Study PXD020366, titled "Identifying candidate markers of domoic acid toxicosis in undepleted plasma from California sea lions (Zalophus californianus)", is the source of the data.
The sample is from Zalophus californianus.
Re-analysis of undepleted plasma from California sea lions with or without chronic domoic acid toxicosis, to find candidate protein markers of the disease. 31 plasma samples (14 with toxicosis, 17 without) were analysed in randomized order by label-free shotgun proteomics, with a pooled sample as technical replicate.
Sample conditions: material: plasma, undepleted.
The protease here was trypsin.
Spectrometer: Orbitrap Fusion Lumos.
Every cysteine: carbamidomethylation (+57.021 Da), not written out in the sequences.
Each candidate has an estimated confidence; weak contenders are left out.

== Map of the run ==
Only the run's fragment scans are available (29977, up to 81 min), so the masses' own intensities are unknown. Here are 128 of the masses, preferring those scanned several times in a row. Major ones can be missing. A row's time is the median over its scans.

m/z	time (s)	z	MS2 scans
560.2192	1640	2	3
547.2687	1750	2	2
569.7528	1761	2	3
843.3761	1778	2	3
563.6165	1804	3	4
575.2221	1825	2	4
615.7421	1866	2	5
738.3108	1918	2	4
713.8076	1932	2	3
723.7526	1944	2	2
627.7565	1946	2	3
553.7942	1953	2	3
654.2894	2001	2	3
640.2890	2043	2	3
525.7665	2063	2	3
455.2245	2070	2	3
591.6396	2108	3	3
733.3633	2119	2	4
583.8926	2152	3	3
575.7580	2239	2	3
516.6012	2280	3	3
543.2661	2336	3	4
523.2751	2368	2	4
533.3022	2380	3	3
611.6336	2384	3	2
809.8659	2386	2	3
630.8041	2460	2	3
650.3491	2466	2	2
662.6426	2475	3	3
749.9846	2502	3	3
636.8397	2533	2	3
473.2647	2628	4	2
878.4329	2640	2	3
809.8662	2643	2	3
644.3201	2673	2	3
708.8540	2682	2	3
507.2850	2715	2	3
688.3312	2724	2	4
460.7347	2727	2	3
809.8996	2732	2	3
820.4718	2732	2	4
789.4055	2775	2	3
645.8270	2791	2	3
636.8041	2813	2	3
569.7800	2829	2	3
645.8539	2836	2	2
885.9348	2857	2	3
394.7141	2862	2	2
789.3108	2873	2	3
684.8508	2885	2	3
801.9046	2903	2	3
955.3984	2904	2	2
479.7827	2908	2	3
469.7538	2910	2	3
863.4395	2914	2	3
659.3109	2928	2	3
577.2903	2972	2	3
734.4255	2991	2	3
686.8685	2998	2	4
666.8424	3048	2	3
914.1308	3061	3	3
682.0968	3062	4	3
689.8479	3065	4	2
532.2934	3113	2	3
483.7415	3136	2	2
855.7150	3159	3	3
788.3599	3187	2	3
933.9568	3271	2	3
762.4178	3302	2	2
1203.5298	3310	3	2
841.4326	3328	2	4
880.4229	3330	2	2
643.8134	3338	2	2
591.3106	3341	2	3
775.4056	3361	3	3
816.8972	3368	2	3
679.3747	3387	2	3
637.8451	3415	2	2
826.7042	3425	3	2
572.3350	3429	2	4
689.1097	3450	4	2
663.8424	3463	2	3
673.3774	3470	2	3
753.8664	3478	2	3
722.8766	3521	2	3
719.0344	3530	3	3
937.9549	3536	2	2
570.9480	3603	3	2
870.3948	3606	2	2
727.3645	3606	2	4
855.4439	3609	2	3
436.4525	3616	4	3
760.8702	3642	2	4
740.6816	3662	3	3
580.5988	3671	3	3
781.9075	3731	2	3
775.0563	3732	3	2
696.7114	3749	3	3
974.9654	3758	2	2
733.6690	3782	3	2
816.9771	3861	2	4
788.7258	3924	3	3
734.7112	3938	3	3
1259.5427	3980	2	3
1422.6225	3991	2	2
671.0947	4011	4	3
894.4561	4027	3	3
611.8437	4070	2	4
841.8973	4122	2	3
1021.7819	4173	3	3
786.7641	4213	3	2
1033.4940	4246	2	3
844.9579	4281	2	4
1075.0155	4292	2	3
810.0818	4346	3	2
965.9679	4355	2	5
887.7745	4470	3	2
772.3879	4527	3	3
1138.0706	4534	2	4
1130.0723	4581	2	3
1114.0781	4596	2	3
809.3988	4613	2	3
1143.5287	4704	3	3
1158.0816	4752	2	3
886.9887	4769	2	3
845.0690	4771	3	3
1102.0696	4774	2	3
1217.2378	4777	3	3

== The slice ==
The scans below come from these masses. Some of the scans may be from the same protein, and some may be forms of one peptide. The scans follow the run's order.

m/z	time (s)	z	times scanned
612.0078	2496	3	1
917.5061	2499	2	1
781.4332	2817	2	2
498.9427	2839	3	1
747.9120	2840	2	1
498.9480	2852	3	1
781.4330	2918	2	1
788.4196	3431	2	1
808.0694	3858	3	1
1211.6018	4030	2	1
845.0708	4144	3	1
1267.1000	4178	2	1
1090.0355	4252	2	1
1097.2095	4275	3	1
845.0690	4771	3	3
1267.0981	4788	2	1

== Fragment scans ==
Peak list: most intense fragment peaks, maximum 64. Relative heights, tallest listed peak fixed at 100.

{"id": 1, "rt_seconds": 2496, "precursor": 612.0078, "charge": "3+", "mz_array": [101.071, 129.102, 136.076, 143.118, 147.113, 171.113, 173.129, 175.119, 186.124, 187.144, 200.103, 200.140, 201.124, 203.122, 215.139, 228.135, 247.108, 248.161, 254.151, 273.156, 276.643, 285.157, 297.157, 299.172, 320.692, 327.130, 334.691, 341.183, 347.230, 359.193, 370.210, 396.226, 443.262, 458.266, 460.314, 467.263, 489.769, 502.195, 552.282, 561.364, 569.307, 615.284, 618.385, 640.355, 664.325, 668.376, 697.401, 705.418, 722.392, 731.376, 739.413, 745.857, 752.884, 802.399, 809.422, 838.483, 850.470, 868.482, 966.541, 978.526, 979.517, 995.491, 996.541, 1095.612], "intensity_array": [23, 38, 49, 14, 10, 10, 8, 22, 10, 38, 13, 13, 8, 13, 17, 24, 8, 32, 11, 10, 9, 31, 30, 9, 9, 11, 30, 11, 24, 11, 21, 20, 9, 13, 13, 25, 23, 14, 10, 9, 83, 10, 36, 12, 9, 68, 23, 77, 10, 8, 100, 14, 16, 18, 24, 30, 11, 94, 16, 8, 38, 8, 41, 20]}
Annotation:
101.071 → immonium Q
129.102 → y1-H2O
136.076 → immonium Y
143.118 → internal VA-CO
147.113 → y1
171.113 → internal VA
173.129 → internal VT-CO
186.124 → internal GK
187.144 → internal TL-CO
200.103 → internal AQ
200.140 → internal QV-CO
201.124 → internal VT
215.139 → internal TL
228.135 → internal QV
248.161 → y2
273.156 → b3
276.643 → b6-NH3(2+)
285.157 → b6(2+)
297.157 → internal PAQ
299.172 → internal AQV
334.691 → b7(2+)
347.230 → y3
359.193 → internal SGTL
370.210 → b4
396.226 → internal PAQV
460.314 → y4
467.263 → internal PAQVA
489.769 → y9-H2O(2+)
552.282 → b6-NH3
561.364 → y5
569.307 → b6
618.385 → y6
668.376 → b7
705.418 → y7
722.392 → b8-NH3
739.413 → b8
838.483 → b9
850.470 → y8-H2O
868.482 → y8
966.541 → b10
978.526 → y9-H2O
979.517 → y9-NH3
996.541 → y9
1095.612 → y10
ID: SGKPAQVAVQYSGTLVTK
Est. probability: 99%
Other candidates: none in contention

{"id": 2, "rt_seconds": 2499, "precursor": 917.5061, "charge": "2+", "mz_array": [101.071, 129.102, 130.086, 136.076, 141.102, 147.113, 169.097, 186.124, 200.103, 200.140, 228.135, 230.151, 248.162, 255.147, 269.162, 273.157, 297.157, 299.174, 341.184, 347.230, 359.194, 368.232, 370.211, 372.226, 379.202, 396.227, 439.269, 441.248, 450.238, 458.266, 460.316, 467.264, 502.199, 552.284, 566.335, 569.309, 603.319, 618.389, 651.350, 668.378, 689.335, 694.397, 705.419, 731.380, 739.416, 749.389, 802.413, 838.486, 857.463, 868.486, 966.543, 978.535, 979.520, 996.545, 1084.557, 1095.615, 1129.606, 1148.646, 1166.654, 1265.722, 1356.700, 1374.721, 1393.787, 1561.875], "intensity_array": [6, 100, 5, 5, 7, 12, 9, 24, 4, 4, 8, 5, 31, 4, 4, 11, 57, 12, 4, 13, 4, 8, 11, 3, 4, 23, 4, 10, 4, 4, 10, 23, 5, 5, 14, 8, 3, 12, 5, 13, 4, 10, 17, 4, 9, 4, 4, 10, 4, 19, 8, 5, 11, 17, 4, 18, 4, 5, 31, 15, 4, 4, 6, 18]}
The same neutral mass as scan 1, in a different charge state and at about the same time. The peaks in common include that scan's y2, y3, y4, y6, y7, y8, y9 and y10.
Annotation:
101.071 → immonium Q
129.102 → y1-H2O
130.086 → y1-NH3
136.076 → immonium Y
141.102 → internal PA-CO
147.113 → y1
169.097 → internal PA
186.124 → internal GK
200.103 → internal AQ
200.140 → internal QV-CO
228.135 → internal QV
230.151 → y2-H2O
248.162 → y2
255.147 → b3-H2O
273.157 → b3
297.157 → internal PAQ
299.174 → internal AQV
347.230 → y3
359.194 → internal SGTL
370.211 → b4
396.227 → internal PAQV
441.248 → b5
460.316 → y4
467.264 → internal PAQVA
552.284 → b6-NH3
566.335 → internal PAQVAV
569.309 → b6
618.389 → y6
651.350 → b7-NH3
668.378 → b7
705.419 → y7
739.416 → b8
838.486 → b9
868.486 → y8
966.543 → b10
978.535 → y9-H2O
979.520 → y9-NH3
996.545 → y9
1095.615 → y10
1129.606 → b11
1148.646 → y11-H2O
1166.654 → y11
1265.722 → y12
1356.700 → b14-H2O
1374.721 → b14
1393.787 → y13
1561.875 → y15
ID: SGKPAQVAVQYSGTLVTK
Est. probability: 99%
Other candidates: none in contention

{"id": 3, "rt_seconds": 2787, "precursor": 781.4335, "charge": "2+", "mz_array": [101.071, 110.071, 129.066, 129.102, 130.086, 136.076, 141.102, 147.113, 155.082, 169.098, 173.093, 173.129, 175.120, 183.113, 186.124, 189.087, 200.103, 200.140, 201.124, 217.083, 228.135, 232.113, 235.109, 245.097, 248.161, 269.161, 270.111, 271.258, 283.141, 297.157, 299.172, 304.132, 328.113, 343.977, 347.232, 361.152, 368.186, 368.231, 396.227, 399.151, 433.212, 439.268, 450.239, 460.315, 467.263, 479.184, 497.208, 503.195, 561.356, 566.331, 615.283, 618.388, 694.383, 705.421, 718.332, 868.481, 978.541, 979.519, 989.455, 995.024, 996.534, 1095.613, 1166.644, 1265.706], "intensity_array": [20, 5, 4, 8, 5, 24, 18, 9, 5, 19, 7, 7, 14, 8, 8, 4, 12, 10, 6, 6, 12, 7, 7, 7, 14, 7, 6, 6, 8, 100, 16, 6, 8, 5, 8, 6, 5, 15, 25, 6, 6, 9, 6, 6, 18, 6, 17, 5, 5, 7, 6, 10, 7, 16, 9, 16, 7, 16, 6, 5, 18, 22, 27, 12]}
Relative to scan 2, this peptide measures about 272.15 Da lighter. Recurring here: scan 2's y4, y6, y7, y8, y9, y10, y11 and y12. Moved by the same mass: scan 2's b5 to 169.098 (b2 here), b6 to 297.157 (b3 here), b7 to 396.227 (b4 here), b8 to 467.263 (b5 here), b9 to 566.331 (b6 here).
Annotation:
101.071 → immonium Q
129.102 → y1-H2O
130.086 → y1-NH3
136.076 → immonium Y
141.102 → a2
147.113 → y1
169.098 → b2
173.129 → internal VT-CO
183.113 → internal VT-H2O
200.103 → internal AQ
200.140 → internal QV-CO
201.124 → internal VT
228.135 → internal QV
248.161 → y2
269.161 → a3
297.157 → b3
299.172 → internal AQV
347.232 → y3
368.231 → a4
396.227 → b4
439.268 → a5
450.239 → b5-NH3
460.315 → y4
467.263 → b5
561.356 → y5
566.331 → b6
618.388 → y6
694.383 → b7
705.421 → y7
868.481 → y8
978.541 → y9-H2O
979.519 → y9-NH3
996.534 → y9
1095.613 → y10
1166.644 → y11
1265.706 → y12
ID: PAQVAVQYSGTLVTK
Est. probability: 99%
Other candidates: none in contention

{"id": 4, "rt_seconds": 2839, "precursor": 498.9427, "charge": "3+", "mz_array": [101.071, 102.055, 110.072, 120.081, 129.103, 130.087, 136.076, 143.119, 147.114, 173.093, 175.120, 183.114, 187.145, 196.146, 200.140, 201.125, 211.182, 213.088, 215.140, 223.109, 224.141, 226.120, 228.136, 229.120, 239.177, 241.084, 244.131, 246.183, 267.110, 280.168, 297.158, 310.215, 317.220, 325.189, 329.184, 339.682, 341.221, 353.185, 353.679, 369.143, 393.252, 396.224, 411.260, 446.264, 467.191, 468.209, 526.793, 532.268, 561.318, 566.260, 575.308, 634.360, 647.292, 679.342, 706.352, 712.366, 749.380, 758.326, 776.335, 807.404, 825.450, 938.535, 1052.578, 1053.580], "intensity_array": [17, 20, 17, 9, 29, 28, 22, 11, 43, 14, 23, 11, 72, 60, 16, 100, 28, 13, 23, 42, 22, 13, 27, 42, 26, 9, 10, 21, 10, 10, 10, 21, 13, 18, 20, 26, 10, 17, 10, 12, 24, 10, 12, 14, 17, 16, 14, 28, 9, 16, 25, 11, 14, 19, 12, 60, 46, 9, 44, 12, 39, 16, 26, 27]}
Annotation:
102.055 → immonium E
110.072 → immonium H
129.103 → y1-H2O
130.087 → y1-NH3
147.114 → y1
201.125 → a2
229.120 → b2
246.183 → y2
317.220 → y3
329.184 → internal TLN
341.221 → internal LNL
446.264 → y4
467.191 → internal HEEA
526.793 → y9(2+)
575.308 → y5
712.366 → y6
825.450 → y7
938.535 → y8
1052.578 → y9
1053.580 → y9 13C
ID: VETLNLLHEEAVK
Est. probability: 99%
Other candidates: none in contention

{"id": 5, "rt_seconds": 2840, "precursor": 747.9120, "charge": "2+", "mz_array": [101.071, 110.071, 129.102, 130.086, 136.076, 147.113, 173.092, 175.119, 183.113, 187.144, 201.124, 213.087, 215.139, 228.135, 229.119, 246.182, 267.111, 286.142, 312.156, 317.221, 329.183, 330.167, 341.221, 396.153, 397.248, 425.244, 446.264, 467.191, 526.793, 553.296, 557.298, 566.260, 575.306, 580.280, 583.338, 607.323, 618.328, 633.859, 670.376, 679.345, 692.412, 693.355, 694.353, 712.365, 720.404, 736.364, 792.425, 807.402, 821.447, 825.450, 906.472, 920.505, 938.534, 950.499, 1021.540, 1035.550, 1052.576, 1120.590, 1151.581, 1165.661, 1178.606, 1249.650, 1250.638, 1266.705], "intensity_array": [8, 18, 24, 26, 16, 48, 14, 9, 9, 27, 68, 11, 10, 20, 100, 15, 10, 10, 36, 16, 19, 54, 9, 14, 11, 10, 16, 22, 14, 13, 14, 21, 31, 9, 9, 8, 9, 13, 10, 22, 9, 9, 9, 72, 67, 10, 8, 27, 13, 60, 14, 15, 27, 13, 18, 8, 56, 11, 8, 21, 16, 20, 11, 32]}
Same neutral mass as scan 4, at another charge and at about the same time. The peaks in common include that scan's y3, y4, y5, y6, y7, y8, y9 and y9(2+).
Annotation:
110.071 → immonium H
129.102 → y1-H2O
130.086 → y1-NH3
147.113 → y1
187.144 → internal TL-CO
201.124 → a2
215.139 → internal TL
228.135 → internal LN
229.119 → b2
246.182 → y2
267.111 → internal HE
312.156 → b3-H2O
317.221 → y3
329.183 → internal TLN
330.167 → b3
341.221 → internal LNL
396.153 → internal HEE
425.244 → b4-H2O
446.264 → y4
467.191 → internal HEEA
526.793 → y9(2+)
557.298 → b5
575.306 → y5
583.338 → y10(2+)
633.859 → y11(2+)
670.376 → b6
694.353 → y6-H2O
712.365 → y6
825.450 → y7
938.534 → y8
1035.550 → y9-NH3
1052.576 → y9
1165.661 → y10
1178.606 → b10
1249.650 → b11
1266.705 → y11
ID: VETLNLLHEEAVK
Est. probability: 99%
Other candidates: none in contention

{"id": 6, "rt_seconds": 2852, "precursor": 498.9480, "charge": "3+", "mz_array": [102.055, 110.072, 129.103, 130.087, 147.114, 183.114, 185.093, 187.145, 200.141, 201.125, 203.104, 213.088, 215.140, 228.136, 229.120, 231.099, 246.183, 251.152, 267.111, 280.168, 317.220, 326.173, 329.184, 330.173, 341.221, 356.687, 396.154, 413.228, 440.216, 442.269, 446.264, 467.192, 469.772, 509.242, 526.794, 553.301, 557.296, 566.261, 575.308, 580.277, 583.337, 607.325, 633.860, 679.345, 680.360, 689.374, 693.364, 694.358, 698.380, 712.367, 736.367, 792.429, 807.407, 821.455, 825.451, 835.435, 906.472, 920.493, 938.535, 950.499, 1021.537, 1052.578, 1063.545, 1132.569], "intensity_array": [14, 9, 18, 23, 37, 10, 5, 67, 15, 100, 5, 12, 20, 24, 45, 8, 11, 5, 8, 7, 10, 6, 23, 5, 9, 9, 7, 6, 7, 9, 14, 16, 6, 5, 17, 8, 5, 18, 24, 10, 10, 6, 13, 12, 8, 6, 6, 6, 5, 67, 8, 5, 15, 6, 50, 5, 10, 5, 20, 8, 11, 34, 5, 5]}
Same neutral mass as scan 5, at another charge and at about the same time. Shared peaks include that scan's y5, y6, y7, y8, y9, y9(2+), y10(2+) and y11(2+).
Annotation:
102.055 → immonium E
110.072 → immonium H
129.103 → y1-H2O
130.087 → y1-NH3
147.114 → y1
187.145 → internal TL-CO
200.141 → internal LN-CO
201.125 → a2
203.104 → internal ET-CO
213.088 → internal ET-H2O
215.140 → internal TL
228.136 → internal LN
229.120 → b2
231.099 → internal ET
246.183 → y2
251.152 → internal LH
267.111 → internal HE
317.220 → y3
329.184 → internal TLN
341.221 → internal LNL
356.687 → y6(2+)
396.154 → internal HEE
413.228 → y7(2+)
442.269 → internal TLNL
446.264 → y4
467.192 → internal HEEA
469.772 → y8(2+)
509.242 → internal LHEE
526.794 → y9(2+)
557.296 → b5
575.308 → y5
583.337 → y10(2+)
633.860 → y11(2+)
689.374 → y12-H2O(2+)
694.358 → y6-H2O
698.380 → y12(2+)
712.367 → y6
825.451 → y7
938.535 → y8
1052.578 → y9
ID: VETLNLLHEEAVK
Est. probability: 90%
Other candidates: none in contention

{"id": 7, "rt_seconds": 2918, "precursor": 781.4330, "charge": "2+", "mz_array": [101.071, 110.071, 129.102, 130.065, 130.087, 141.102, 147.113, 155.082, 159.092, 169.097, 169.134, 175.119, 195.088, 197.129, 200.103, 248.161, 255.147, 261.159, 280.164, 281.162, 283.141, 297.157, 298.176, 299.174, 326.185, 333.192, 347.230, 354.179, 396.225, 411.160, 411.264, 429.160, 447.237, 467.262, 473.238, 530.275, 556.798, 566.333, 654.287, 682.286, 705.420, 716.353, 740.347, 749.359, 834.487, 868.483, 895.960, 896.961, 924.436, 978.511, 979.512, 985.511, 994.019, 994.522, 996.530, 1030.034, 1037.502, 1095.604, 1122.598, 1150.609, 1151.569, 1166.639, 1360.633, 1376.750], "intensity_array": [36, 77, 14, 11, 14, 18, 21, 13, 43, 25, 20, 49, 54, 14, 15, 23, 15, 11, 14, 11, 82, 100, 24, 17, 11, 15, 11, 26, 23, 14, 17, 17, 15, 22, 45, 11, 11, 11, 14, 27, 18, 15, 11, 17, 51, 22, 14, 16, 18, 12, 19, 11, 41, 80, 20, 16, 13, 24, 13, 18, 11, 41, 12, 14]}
The same precursor as scan 3, but 2 min later. The peaks in common include scan 3's y1, y2, y3, y7, y8, y9, y10 and y11.
Annotation:
101.071 → immonium Q
129.102 → y1-H2O
130.087 → y1-NH3
141.102 → a2
147.113 → y1
169.097 → b2
248.161 → y2
297.157 → b3
299.174 → internal AQV
347.230 → y3
396.225 → b4
467.262 → b5
566.333 → b6
705.420 → y7
868.483 → y8
979.512 → y9-NH3
996.530 → y9
1095.604 → y10
1166.639 → y11
1376.750 → y13-NH3
ID: PAQVAVQYSGTLVTK
Est. probability: 99%
Other candidates: none in contention

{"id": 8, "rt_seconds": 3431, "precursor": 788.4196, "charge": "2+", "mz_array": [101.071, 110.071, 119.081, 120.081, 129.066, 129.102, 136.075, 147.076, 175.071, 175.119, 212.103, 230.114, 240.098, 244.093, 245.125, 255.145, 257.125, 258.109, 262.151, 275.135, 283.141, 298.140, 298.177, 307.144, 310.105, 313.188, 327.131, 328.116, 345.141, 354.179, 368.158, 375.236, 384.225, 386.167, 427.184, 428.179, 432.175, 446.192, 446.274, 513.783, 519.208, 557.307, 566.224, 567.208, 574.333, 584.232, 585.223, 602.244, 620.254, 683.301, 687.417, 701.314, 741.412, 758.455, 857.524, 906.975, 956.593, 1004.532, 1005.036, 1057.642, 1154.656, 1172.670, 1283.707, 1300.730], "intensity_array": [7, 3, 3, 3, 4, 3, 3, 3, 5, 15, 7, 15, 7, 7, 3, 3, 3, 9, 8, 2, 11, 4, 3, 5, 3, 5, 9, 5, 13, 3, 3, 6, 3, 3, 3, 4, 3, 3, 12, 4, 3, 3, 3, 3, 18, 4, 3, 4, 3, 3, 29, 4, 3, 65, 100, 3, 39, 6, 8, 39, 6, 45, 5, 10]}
Annotation:
101.071 → immonium Q
147.076 → a2
175.071 → b2
175.119 → y1
212.103 → internal TQ-H2O
230.114 → internal TQ
244.093 → internal QD
245.125 → y2-NH3
258.109 → b3-H2O
262.151 → y2
313.188 → internal ALQ
327.131 → internal TQD-H2O
345.141 → internal TQD
375.236 → y3
384.225 → internal ALQA
386.167 → b4-H2O
432.175 → internal STQD
446.192 → internal TQDT
446.274 → y4
519.208 → b5
557.307 → y5-NH3
574.333 → y5
602.244 → b6-H2O
620.254 → b6
687.417 → y6
701.314 → b7-H2O
758.455 → y7
857.524 → y8
956.593 → y9
1057.642 → y10
1154.656 → y11-H2O
1172.670 → y11
1283.707 → y12-NH3
1300.730 → y12
ID: SSTQDTVVALQALSR
Est. probability: 99%
Other candidates: none in contention

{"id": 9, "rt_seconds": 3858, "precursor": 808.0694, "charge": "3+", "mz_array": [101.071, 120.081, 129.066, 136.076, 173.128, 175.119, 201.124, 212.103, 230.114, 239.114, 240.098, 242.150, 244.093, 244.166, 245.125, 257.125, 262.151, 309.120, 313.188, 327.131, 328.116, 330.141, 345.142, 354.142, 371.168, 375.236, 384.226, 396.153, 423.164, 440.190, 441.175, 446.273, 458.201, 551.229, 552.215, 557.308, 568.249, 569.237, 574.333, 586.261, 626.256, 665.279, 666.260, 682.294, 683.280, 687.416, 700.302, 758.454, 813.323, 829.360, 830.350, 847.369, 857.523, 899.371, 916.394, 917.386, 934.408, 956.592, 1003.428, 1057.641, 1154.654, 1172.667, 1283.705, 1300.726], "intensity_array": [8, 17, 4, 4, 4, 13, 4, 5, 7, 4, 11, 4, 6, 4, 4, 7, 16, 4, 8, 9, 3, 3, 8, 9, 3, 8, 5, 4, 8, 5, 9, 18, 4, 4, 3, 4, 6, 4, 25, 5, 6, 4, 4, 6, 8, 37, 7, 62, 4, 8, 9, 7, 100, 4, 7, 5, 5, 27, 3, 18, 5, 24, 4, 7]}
Compared with scan 8, the neutral mass is about 846.36 Da heavier. Recurring here: that scan's y5, y6, y7, y8, y9, y10, y11 and y12.
Annotation:
101.071 → a1
120.081 → immonium F
173.128 → internal TV-CO
175.119 → y1
201.124 → internal TV
212.103 → internal TQ-H2O
230.114 → internal TQ
239.114 → b2-H2O
240.098 → b2-NH3
242.150 → internal LQ
244.093 → internal QD
245.125 → y2-NH3
257.125 → b2
262.151 → y2
313.188 → internal ALQ
327.131 → internal TQD-H2O
330.141 → internal QNS
345.142 → internal TQD
354.142 → b3-NH3
371.168 → b3
375.236 → y3
384.226 → internal ALQA
440.190 → b4-H2O
441.175 → b4-NH3
446.273 → y4
458.201 → b4
557.308 → y5-NH3
568.249 → b5-H2O
569.237 → b5-NH3
574.333 → y5
586.261 → b5
626.256 → b6-NH3
682.294 → b7-H2O
683.280 → b7-NH3
687.416 → y6
700.302 → b7
758.454 → y7
829.360 → b8-H2O
830.350 → b8-NH3
847.369 → b8
857.523 → y8
916.394 → b9-H2O
917.386 → b9-NH3
934.408 → b9
956.592 → y9
1003.428 → b10-H2O
1057.641 → y10
1154.654 → y11-H2O
1172.667 → y11
1283.705 → y12-NH3
1300.726 → y12
ID: QQNSQGGFSSTQDTVVALQALSR
Est. probability: 99%
Other candidates: none in contention

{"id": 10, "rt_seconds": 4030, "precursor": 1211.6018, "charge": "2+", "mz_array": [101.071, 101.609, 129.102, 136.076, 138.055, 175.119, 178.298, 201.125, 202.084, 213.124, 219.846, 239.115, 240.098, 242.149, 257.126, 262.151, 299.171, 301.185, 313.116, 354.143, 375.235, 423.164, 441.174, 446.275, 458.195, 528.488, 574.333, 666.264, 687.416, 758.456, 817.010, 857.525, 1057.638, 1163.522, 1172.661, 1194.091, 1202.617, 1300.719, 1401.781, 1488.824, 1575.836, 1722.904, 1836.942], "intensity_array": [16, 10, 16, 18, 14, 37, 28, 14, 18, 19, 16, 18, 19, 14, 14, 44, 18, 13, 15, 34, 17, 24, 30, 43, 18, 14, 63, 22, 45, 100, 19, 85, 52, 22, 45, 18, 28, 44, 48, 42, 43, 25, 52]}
Same neutral mass as scan 9, in a different charge state, but 3 min later. Recurring here: scan 9's y4, y5, y6, y7, y8, y10, y11 and y12.
Annotation:
101.071 → a1
175.119 → y1
201.125 → internal TV
202.084 → internal NS
239.115 → b2-H2O
240.098 → b2-NH3
242.149 → internal LQ
257.126 → b2
262.151 → y2
354.143 → b3-NH3
375.235 → y3
441.174 → b4-NH3
446.275 → y4
458.195 → b4
574.333 → y5
687.416 → y6
758.456 → y7
857.525 → y8
1057.638 → y10
1172.661 → y11
1202.617 → p-H2O(2+)
1300.719 → y12
1401.781 → y13
1488.824 → y14
1575.836 → y15
1722.904 → y16
1836.942 → y18
ID: QQNSQGGFSSTQDTVVALQALSR
Est. probability: 99%
Other candidates: none in contention

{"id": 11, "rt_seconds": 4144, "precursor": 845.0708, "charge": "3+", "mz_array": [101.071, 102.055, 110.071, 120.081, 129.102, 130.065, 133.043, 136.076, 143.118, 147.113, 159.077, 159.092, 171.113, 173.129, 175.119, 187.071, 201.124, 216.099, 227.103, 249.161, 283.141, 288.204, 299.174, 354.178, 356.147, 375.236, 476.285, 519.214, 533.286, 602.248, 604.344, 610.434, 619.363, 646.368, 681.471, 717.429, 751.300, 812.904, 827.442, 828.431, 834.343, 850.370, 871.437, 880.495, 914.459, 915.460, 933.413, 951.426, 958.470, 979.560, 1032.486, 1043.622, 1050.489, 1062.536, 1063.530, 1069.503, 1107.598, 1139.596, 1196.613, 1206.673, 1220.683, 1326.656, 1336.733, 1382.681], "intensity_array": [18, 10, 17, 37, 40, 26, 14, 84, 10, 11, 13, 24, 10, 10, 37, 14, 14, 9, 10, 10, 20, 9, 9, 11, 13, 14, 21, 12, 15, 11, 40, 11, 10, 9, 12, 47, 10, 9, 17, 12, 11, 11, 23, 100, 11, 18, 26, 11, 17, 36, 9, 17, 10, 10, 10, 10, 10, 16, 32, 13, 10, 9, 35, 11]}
Annotation:
101.071 → immonium Q
102.055 → immonium E
133.043 → immonium C(cam)
136.076 → immonium Y
159.077 → internal TG
173.129 → internal TV-CO
175.119 → y1
187.071 → internal GE
201.124 → internal TV
227.103 → internal PE
288.204 → y2
356.147 → internal PEE
375.236 → y3
476.285 → y4
519.214 → internal PEEY
604.344 → y5
717.429 → y6
751.300 → internal PEEYTM
850.370 → b7
880.495 → y7
933.413 → b8-H2O
951.426 → b8
958.470 → y17(2+)
979.560 → y8
1032.486 → b9-H2O
1050.489 → b9
1139.596 → y9
1196.613 → y10
1382.681 → y12
ID: VPEEYTMTVTGEGCVYLQTSLR
Est. probability: 99%
Other candidates: none in contention

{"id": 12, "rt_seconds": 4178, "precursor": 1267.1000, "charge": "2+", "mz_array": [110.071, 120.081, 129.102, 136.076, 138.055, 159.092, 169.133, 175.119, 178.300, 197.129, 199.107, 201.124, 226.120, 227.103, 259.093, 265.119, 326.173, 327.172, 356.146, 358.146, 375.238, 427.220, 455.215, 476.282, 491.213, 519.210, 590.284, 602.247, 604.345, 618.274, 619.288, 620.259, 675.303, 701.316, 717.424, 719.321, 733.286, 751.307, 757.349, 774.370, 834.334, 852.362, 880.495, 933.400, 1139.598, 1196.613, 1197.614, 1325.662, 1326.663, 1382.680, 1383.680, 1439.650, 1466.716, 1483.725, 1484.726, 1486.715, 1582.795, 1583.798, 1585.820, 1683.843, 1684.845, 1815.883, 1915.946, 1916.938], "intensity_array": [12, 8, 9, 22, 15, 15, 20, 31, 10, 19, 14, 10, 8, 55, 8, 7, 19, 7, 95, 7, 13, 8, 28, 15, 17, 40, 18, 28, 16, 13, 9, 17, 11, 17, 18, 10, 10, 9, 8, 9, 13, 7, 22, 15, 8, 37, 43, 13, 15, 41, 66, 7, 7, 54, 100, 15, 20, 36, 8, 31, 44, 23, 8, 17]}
Same neutral mass as scan 11, at another charge. Recurring here: that scan's y3, y4, y5, y6, y7, y9, y10 and y12.
Annotation:
136.076 → immonium Y
169.133 → a2
175.119 → y1
197.129 → b2
326.173 → b3
356.146 → internal PEE
375.238 → y3
427.220 → a4
455.215 → b4
476.282 → y4
519.210 → internal PEEY
590.284 → a5
604.345 → y5
618.274 → b5
620.259 → internal PEEYT
701.316 → b6-H2O
717.424 → y6
719.321 → b6
880.495 → y7
933.400 → b8-H2O
1139.598 → y9
1196.613 → y10
1197.614 → y10 13C
1325.662 → y11
1326.663 → y11 13C
1382.680 → y12
1383.680 → y12 13C
1466.716 → y13-NH3
1483.725 → y13
1582.795 → y14
1583.798 → y14 13C
1683.843 → y15
1684.845 → y15 13C
1915.946 → y17
1916.938 → y17 13C
ID: VPEEYTMTVTGEGCVYLQTSLR
Est. probability: 99%
Other candidates: none in contention

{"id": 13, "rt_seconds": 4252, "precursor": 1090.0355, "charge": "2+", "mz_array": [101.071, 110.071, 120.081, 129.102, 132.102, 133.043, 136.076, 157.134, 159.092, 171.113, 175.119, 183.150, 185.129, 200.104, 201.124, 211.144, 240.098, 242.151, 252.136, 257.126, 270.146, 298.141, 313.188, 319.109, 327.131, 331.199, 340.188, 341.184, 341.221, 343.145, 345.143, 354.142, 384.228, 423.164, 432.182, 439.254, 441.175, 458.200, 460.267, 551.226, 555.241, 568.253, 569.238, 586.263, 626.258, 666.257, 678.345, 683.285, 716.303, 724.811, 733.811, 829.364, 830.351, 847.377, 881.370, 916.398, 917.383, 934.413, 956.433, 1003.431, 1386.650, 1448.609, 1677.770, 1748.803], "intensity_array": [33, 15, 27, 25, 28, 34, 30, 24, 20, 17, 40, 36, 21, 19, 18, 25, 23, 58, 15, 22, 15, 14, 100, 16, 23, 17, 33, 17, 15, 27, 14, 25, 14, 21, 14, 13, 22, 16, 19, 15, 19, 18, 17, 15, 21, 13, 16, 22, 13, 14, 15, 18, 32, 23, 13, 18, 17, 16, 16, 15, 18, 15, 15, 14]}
Relative to scan 9, this peptide measures about 243.13 Da lighter. Recurring here: that scan's b2, b4, b5, b8 and b9. Moved by the same mass: that scan's y3 to 132.102 (y1 here), y5 to 331.199 (y3 here).
Annotation:
101.071 → a1
120.081 → immonium F
132.102 → y1
185.129 → y2-H2O
240.098 → b2-NH3
257.126 → b2
313.188 → y3-H2O
327.131 → internal TQD-H2O
331.199 → y3
345.143 → internal TQD
354.142 → b3-NH3
384.228 → internal ALQA
441.175 → b4-NH3
458.200 → b4
568.253 → b5-H2O
569.238 → b5-NH3
586.263 → b5
626.258 → b6-NH3
683.285 → b7-NH3
829.364 → b8-H2O
830.351 → b8-NH3
847.377 → b8
916.398 → b9-H2O
917.383 → b9-NH3
934.413 → b9
1003.431 → b10-H2O
1448.609 → b14-H2O
ID: QQNSQGGFSSTQDTVVALQAL
Est. probability: 90%
Other candidates: none in contention

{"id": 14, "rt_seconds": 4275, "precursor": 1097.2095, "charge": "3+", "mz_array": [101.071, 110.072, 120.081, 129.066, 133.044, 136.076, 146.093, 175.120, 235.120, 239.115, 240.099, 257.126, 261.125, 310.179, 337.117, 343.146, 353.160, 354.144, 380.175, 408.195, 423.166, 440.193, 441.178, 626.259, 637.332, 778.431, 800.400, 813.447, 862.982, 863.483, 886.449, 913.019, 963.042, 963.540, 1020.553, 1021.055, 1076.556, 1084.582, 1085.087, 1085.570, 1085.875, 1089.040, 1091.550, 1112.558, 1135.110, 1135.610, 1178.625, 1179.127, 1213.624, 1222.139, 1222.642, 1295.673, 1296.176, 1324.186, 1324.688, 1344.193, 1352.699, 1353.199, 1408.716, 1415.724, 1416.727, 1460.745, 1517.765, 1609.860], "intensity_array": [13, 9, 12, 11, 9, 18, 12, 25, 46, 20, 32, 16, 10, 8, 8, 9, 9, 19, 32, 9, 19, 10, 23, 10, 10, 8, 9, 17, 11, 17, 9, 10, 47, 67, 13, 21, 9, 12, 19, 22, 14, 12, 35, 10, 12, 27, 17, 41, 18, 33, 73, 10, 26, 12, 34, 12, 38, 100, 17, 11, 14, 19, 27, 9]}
Annotation:
101.071 → a1
120.081 → immonium F
129.066 → internal GA
136.076 → immonium Y
175.120 → y1
239.115 → b2-H2O
240.099 → b2-NH3
257.126 → b2
353.160 → b3-H2O
354.144 → b3-NH3
440.193 → b4-H2O
441.178 → b4-NH3
626.259 → b6-NH3
813.447 → y15(2+)
862.982 → y16(2+)
863.483 → y16(2+) 13C
886.449 → y8
963.042 → y18(2+)
963.540 → y18(2+) 13C
1020.553 → y19(2+)
1021.055 → y19(2+) 13C
1084.582 → y20(2+)
1085.087 → y20(2+) 13C
1091.550 → p-NH3(3+)
1112.558 → y10-NH3
1135.110 → y21(2+)
1135.610 → y21(2+) 13C
1178.625 → y22(2+)
1179.127 → y22(2+) 13C
1213.624 → y23-NH3(2+)
1222.139 → y23(2+)
1222.642 → y23(2+) 13C
1295.673 → y24(2+)
1296.176 → y24(2+) 13C
1324.186 → y25(2+)
1324.688 → y25(2+) 13C
1344.193 → y26-NH3(2+)
1352.699 → y26(2+)
1353.199 → y26(2+) 13C
1416.727 → y27(2+)
ID: QQNSQGGFSSTQDTVVALQALSRYGAATFTR
Est. probability: 99%
Other candidates: none in contention

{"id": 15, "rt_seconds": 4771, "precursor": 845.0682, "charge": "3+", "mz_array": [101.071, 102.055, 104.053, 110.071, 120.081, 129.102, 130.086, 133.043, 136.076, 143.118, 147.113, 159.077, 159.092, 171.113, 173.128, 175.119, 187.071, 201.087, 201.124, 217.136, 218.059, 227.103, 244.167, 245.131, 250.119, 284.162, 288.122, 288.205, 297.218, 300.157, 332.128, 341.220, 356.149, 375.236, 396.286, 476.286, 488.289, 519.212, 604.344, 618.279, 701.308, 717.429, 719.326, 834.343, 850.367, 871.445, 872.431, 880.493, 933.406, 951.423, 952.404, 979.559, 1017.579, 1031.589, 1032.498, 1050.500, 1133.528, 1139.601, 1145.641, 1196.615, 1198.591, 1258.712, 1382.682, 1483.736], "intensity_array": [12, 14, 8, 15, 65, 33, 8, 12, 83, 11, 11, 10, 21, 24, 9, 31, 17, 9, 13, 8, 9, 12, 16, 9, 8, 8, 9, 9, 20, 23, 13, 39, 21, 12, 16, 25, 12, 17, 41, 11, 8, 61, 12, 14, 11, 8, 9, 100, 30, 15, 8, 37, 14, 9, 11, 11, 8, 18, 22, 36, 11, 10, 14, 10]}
Same neutral mass as scan 12, in a different charge state, but 10 min later. The peaks in common include scan 12's y4, y5, y6, y7, y9, y10, y12 and y13.
Annotation:
101.071 → immonium Q
102.055 → immonium E
104.053 → immonium M
133.043 → immonium C(cam)
136.076 → immonium Y
159.077 → internal TG
173.128 → internal TV-CO
175.119 → y1
187.071 → internal GE
201.124 → internal TV
218.059 → internal GC
227.103 → internal PE
288.122 → internal TGE
288.205 → y2
356.149 → internal PEE
375.236 → y3
476.286 → y4
519.212 → internal PEEY
604.344 → y5
618.279 → b5
701.308 → b6-H2O
717.429 → y6
719.326 → b6
850.367 → b7
880.493 → y7
933.406 → b8-H2O
951.423 → b8
979.559 → y8
1050.500 → b9
1133.528 → b10-H2O
1139.601 → y9
1196.615 → y10
1382.682 → y12
1483.736 → y13
ID: VPEEYTMTVTGEGCVYLQTSLR
Est. probability: 99%
Other candidates: none in contention

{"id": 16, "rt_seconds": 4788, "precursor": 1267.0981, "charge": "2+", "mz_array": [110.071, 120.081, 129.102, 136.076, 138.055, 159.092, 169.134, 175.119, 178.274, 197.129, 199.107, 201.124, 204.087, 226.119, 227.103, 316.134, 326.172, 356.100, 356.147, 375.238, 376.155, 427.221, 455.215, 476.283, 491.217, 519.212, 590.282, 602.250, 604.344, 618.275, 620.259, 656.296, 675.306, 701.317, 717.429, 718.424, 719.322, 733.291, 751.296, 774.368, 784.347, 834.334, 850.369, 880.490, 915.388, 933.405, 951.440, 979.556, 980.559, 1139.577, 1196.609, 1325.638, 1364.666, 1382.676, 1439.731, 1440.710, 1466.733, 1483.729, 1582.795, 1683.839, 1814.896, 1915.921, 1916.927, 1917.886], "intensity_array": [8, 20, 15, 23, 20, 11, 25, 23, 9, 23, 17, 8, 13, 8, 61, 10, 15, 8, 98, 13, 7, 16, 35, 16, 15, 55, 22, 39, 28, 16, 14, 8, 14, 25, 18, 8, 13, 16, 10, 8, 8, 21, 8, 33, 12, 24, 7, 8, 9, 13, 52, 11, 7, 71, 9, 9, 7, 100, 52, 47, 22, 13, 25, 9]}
Same neutral mass as scan 15, in a different charge state and at about the same time. Shared peaks include scan 15's y5, y6, y7, y8, y9, y10, y12 and y13.
Annotation:
136.076 → immonium Y
169.134 → a2
175.119 → y1
197.129 → b2
199.107 → internal PE-CO
201.124 → internal TV
227.103 → internal PE
326.172 → b3
356.147 → internal PEE
375.238 → y3
427.221 → a4
455.215 → b4
476.283 → y4
519.212 → internal PEEY
590.282 → a5
604.344 → y5
618.275 → b5
620.259 → internal PEEYT
701.317 → b6-H2O
717.429 → y6
719.322 → b6
751.296 → internal PEEYTM
850.369 → b7
880.490 → y7
933.405 → b8-H2O
979.556 → y8
980.559 → y8 13C
1139.577 → y9
1196.609 → y10
1325.638 → y11
1364.666 → y12-H2O
1382.676 → y12
1483.729 → y13
1582.795 → y14
1683.839 → y15
1814.896 → y16
1915.921 → y17
1916.927 → y17 13C
ID: VPEEYTMTVTGEGCVYLQTSLR
Est. probability: 99%
Other candidates: none in contention

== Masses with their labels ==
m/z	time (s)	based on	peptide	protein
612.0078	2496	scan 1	SGKPAQVAVQYSGTLVTK	Alpha-2-macroglobulin (A0A6J2D0A8)
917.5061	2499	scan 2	SGKPAQVAVQYSGTLVTK	Alpha-2-macroglobulin (A0A6J2D0A8)
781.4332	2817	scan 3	PAQVAVQYSGTLVTK	Alpha-2-macroglobulin (A0A6J2D0A8)
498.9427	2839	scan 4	VETLNLLHEEAVK	Alpha-2-macroglobulin (A0A6J2D0A8)
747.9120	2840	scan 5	VETLNLLHEEAVK	Alpha-2-macroglobulin (A0A6J2D0A8)
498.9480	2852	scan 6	VETLNLLHEEAVK	Alpha-2-macroglobulin (A0A6J2D0A8)
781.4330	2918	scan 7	PAQVAVQYSGTLVTK	Alpha-2-macroglobulin (A0A6J2D0A8)
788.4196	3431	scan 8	SSTQDTVVALQALSR	Alpha-2-macroglobulin (A0A6J2D0A8)
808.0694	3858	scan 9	QQNSQGGFSSTQDTVVALQALSR	Alpha-2-macroglobulin (A0A6J2D0A8)
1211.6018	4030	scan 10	QQNSQGGFSSTQDTVVALQALSR	Alpha-2-macroglobulin (A0A6J2D0A8)
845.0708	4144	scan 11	VPEEYTMTVTGEGCVYLQTSLR	Alpha-2-macroglobulin (A0A6J2D0A8)
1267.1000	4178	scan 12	VPEEYTMTVTGEGCVYLQTSLR	Alpha-2-macroglobulin (A0A6J2D0A8)
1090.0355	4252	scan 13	QQNSQGGFSSTQDTVVALQAL	Alpha-2-macroglobulin (A0A6J2D0A8)
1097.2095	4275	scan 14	QQNSQGGFSSTQDTVVALQALSRYGAATFTR	Alpha-2-macroglobulin (A0A6J2D0A8)
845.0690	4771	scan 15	VPEEYTMTVTGEGCVYLQTSLR	Alpha-2-macroglobulin (A0A6J2D0A8)
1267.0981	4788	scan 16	VPEEYTMTVTGEGCVYLQTSLR	Alpha-2-macroglobulin (A0A6J2D0A8)

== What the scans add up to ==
- Scans 1, 2, 3, 4, 5, 6, 7, 8, 9, 10, 11, 12, 13, 14, 15 and 16: 8 peptides of Alpha-2-macroglobulin (LOC113922167, A0A6J2D0A8). These scans cover residues 1165-1177, 1242-1290 and 1309-1330 of its 1480 residues.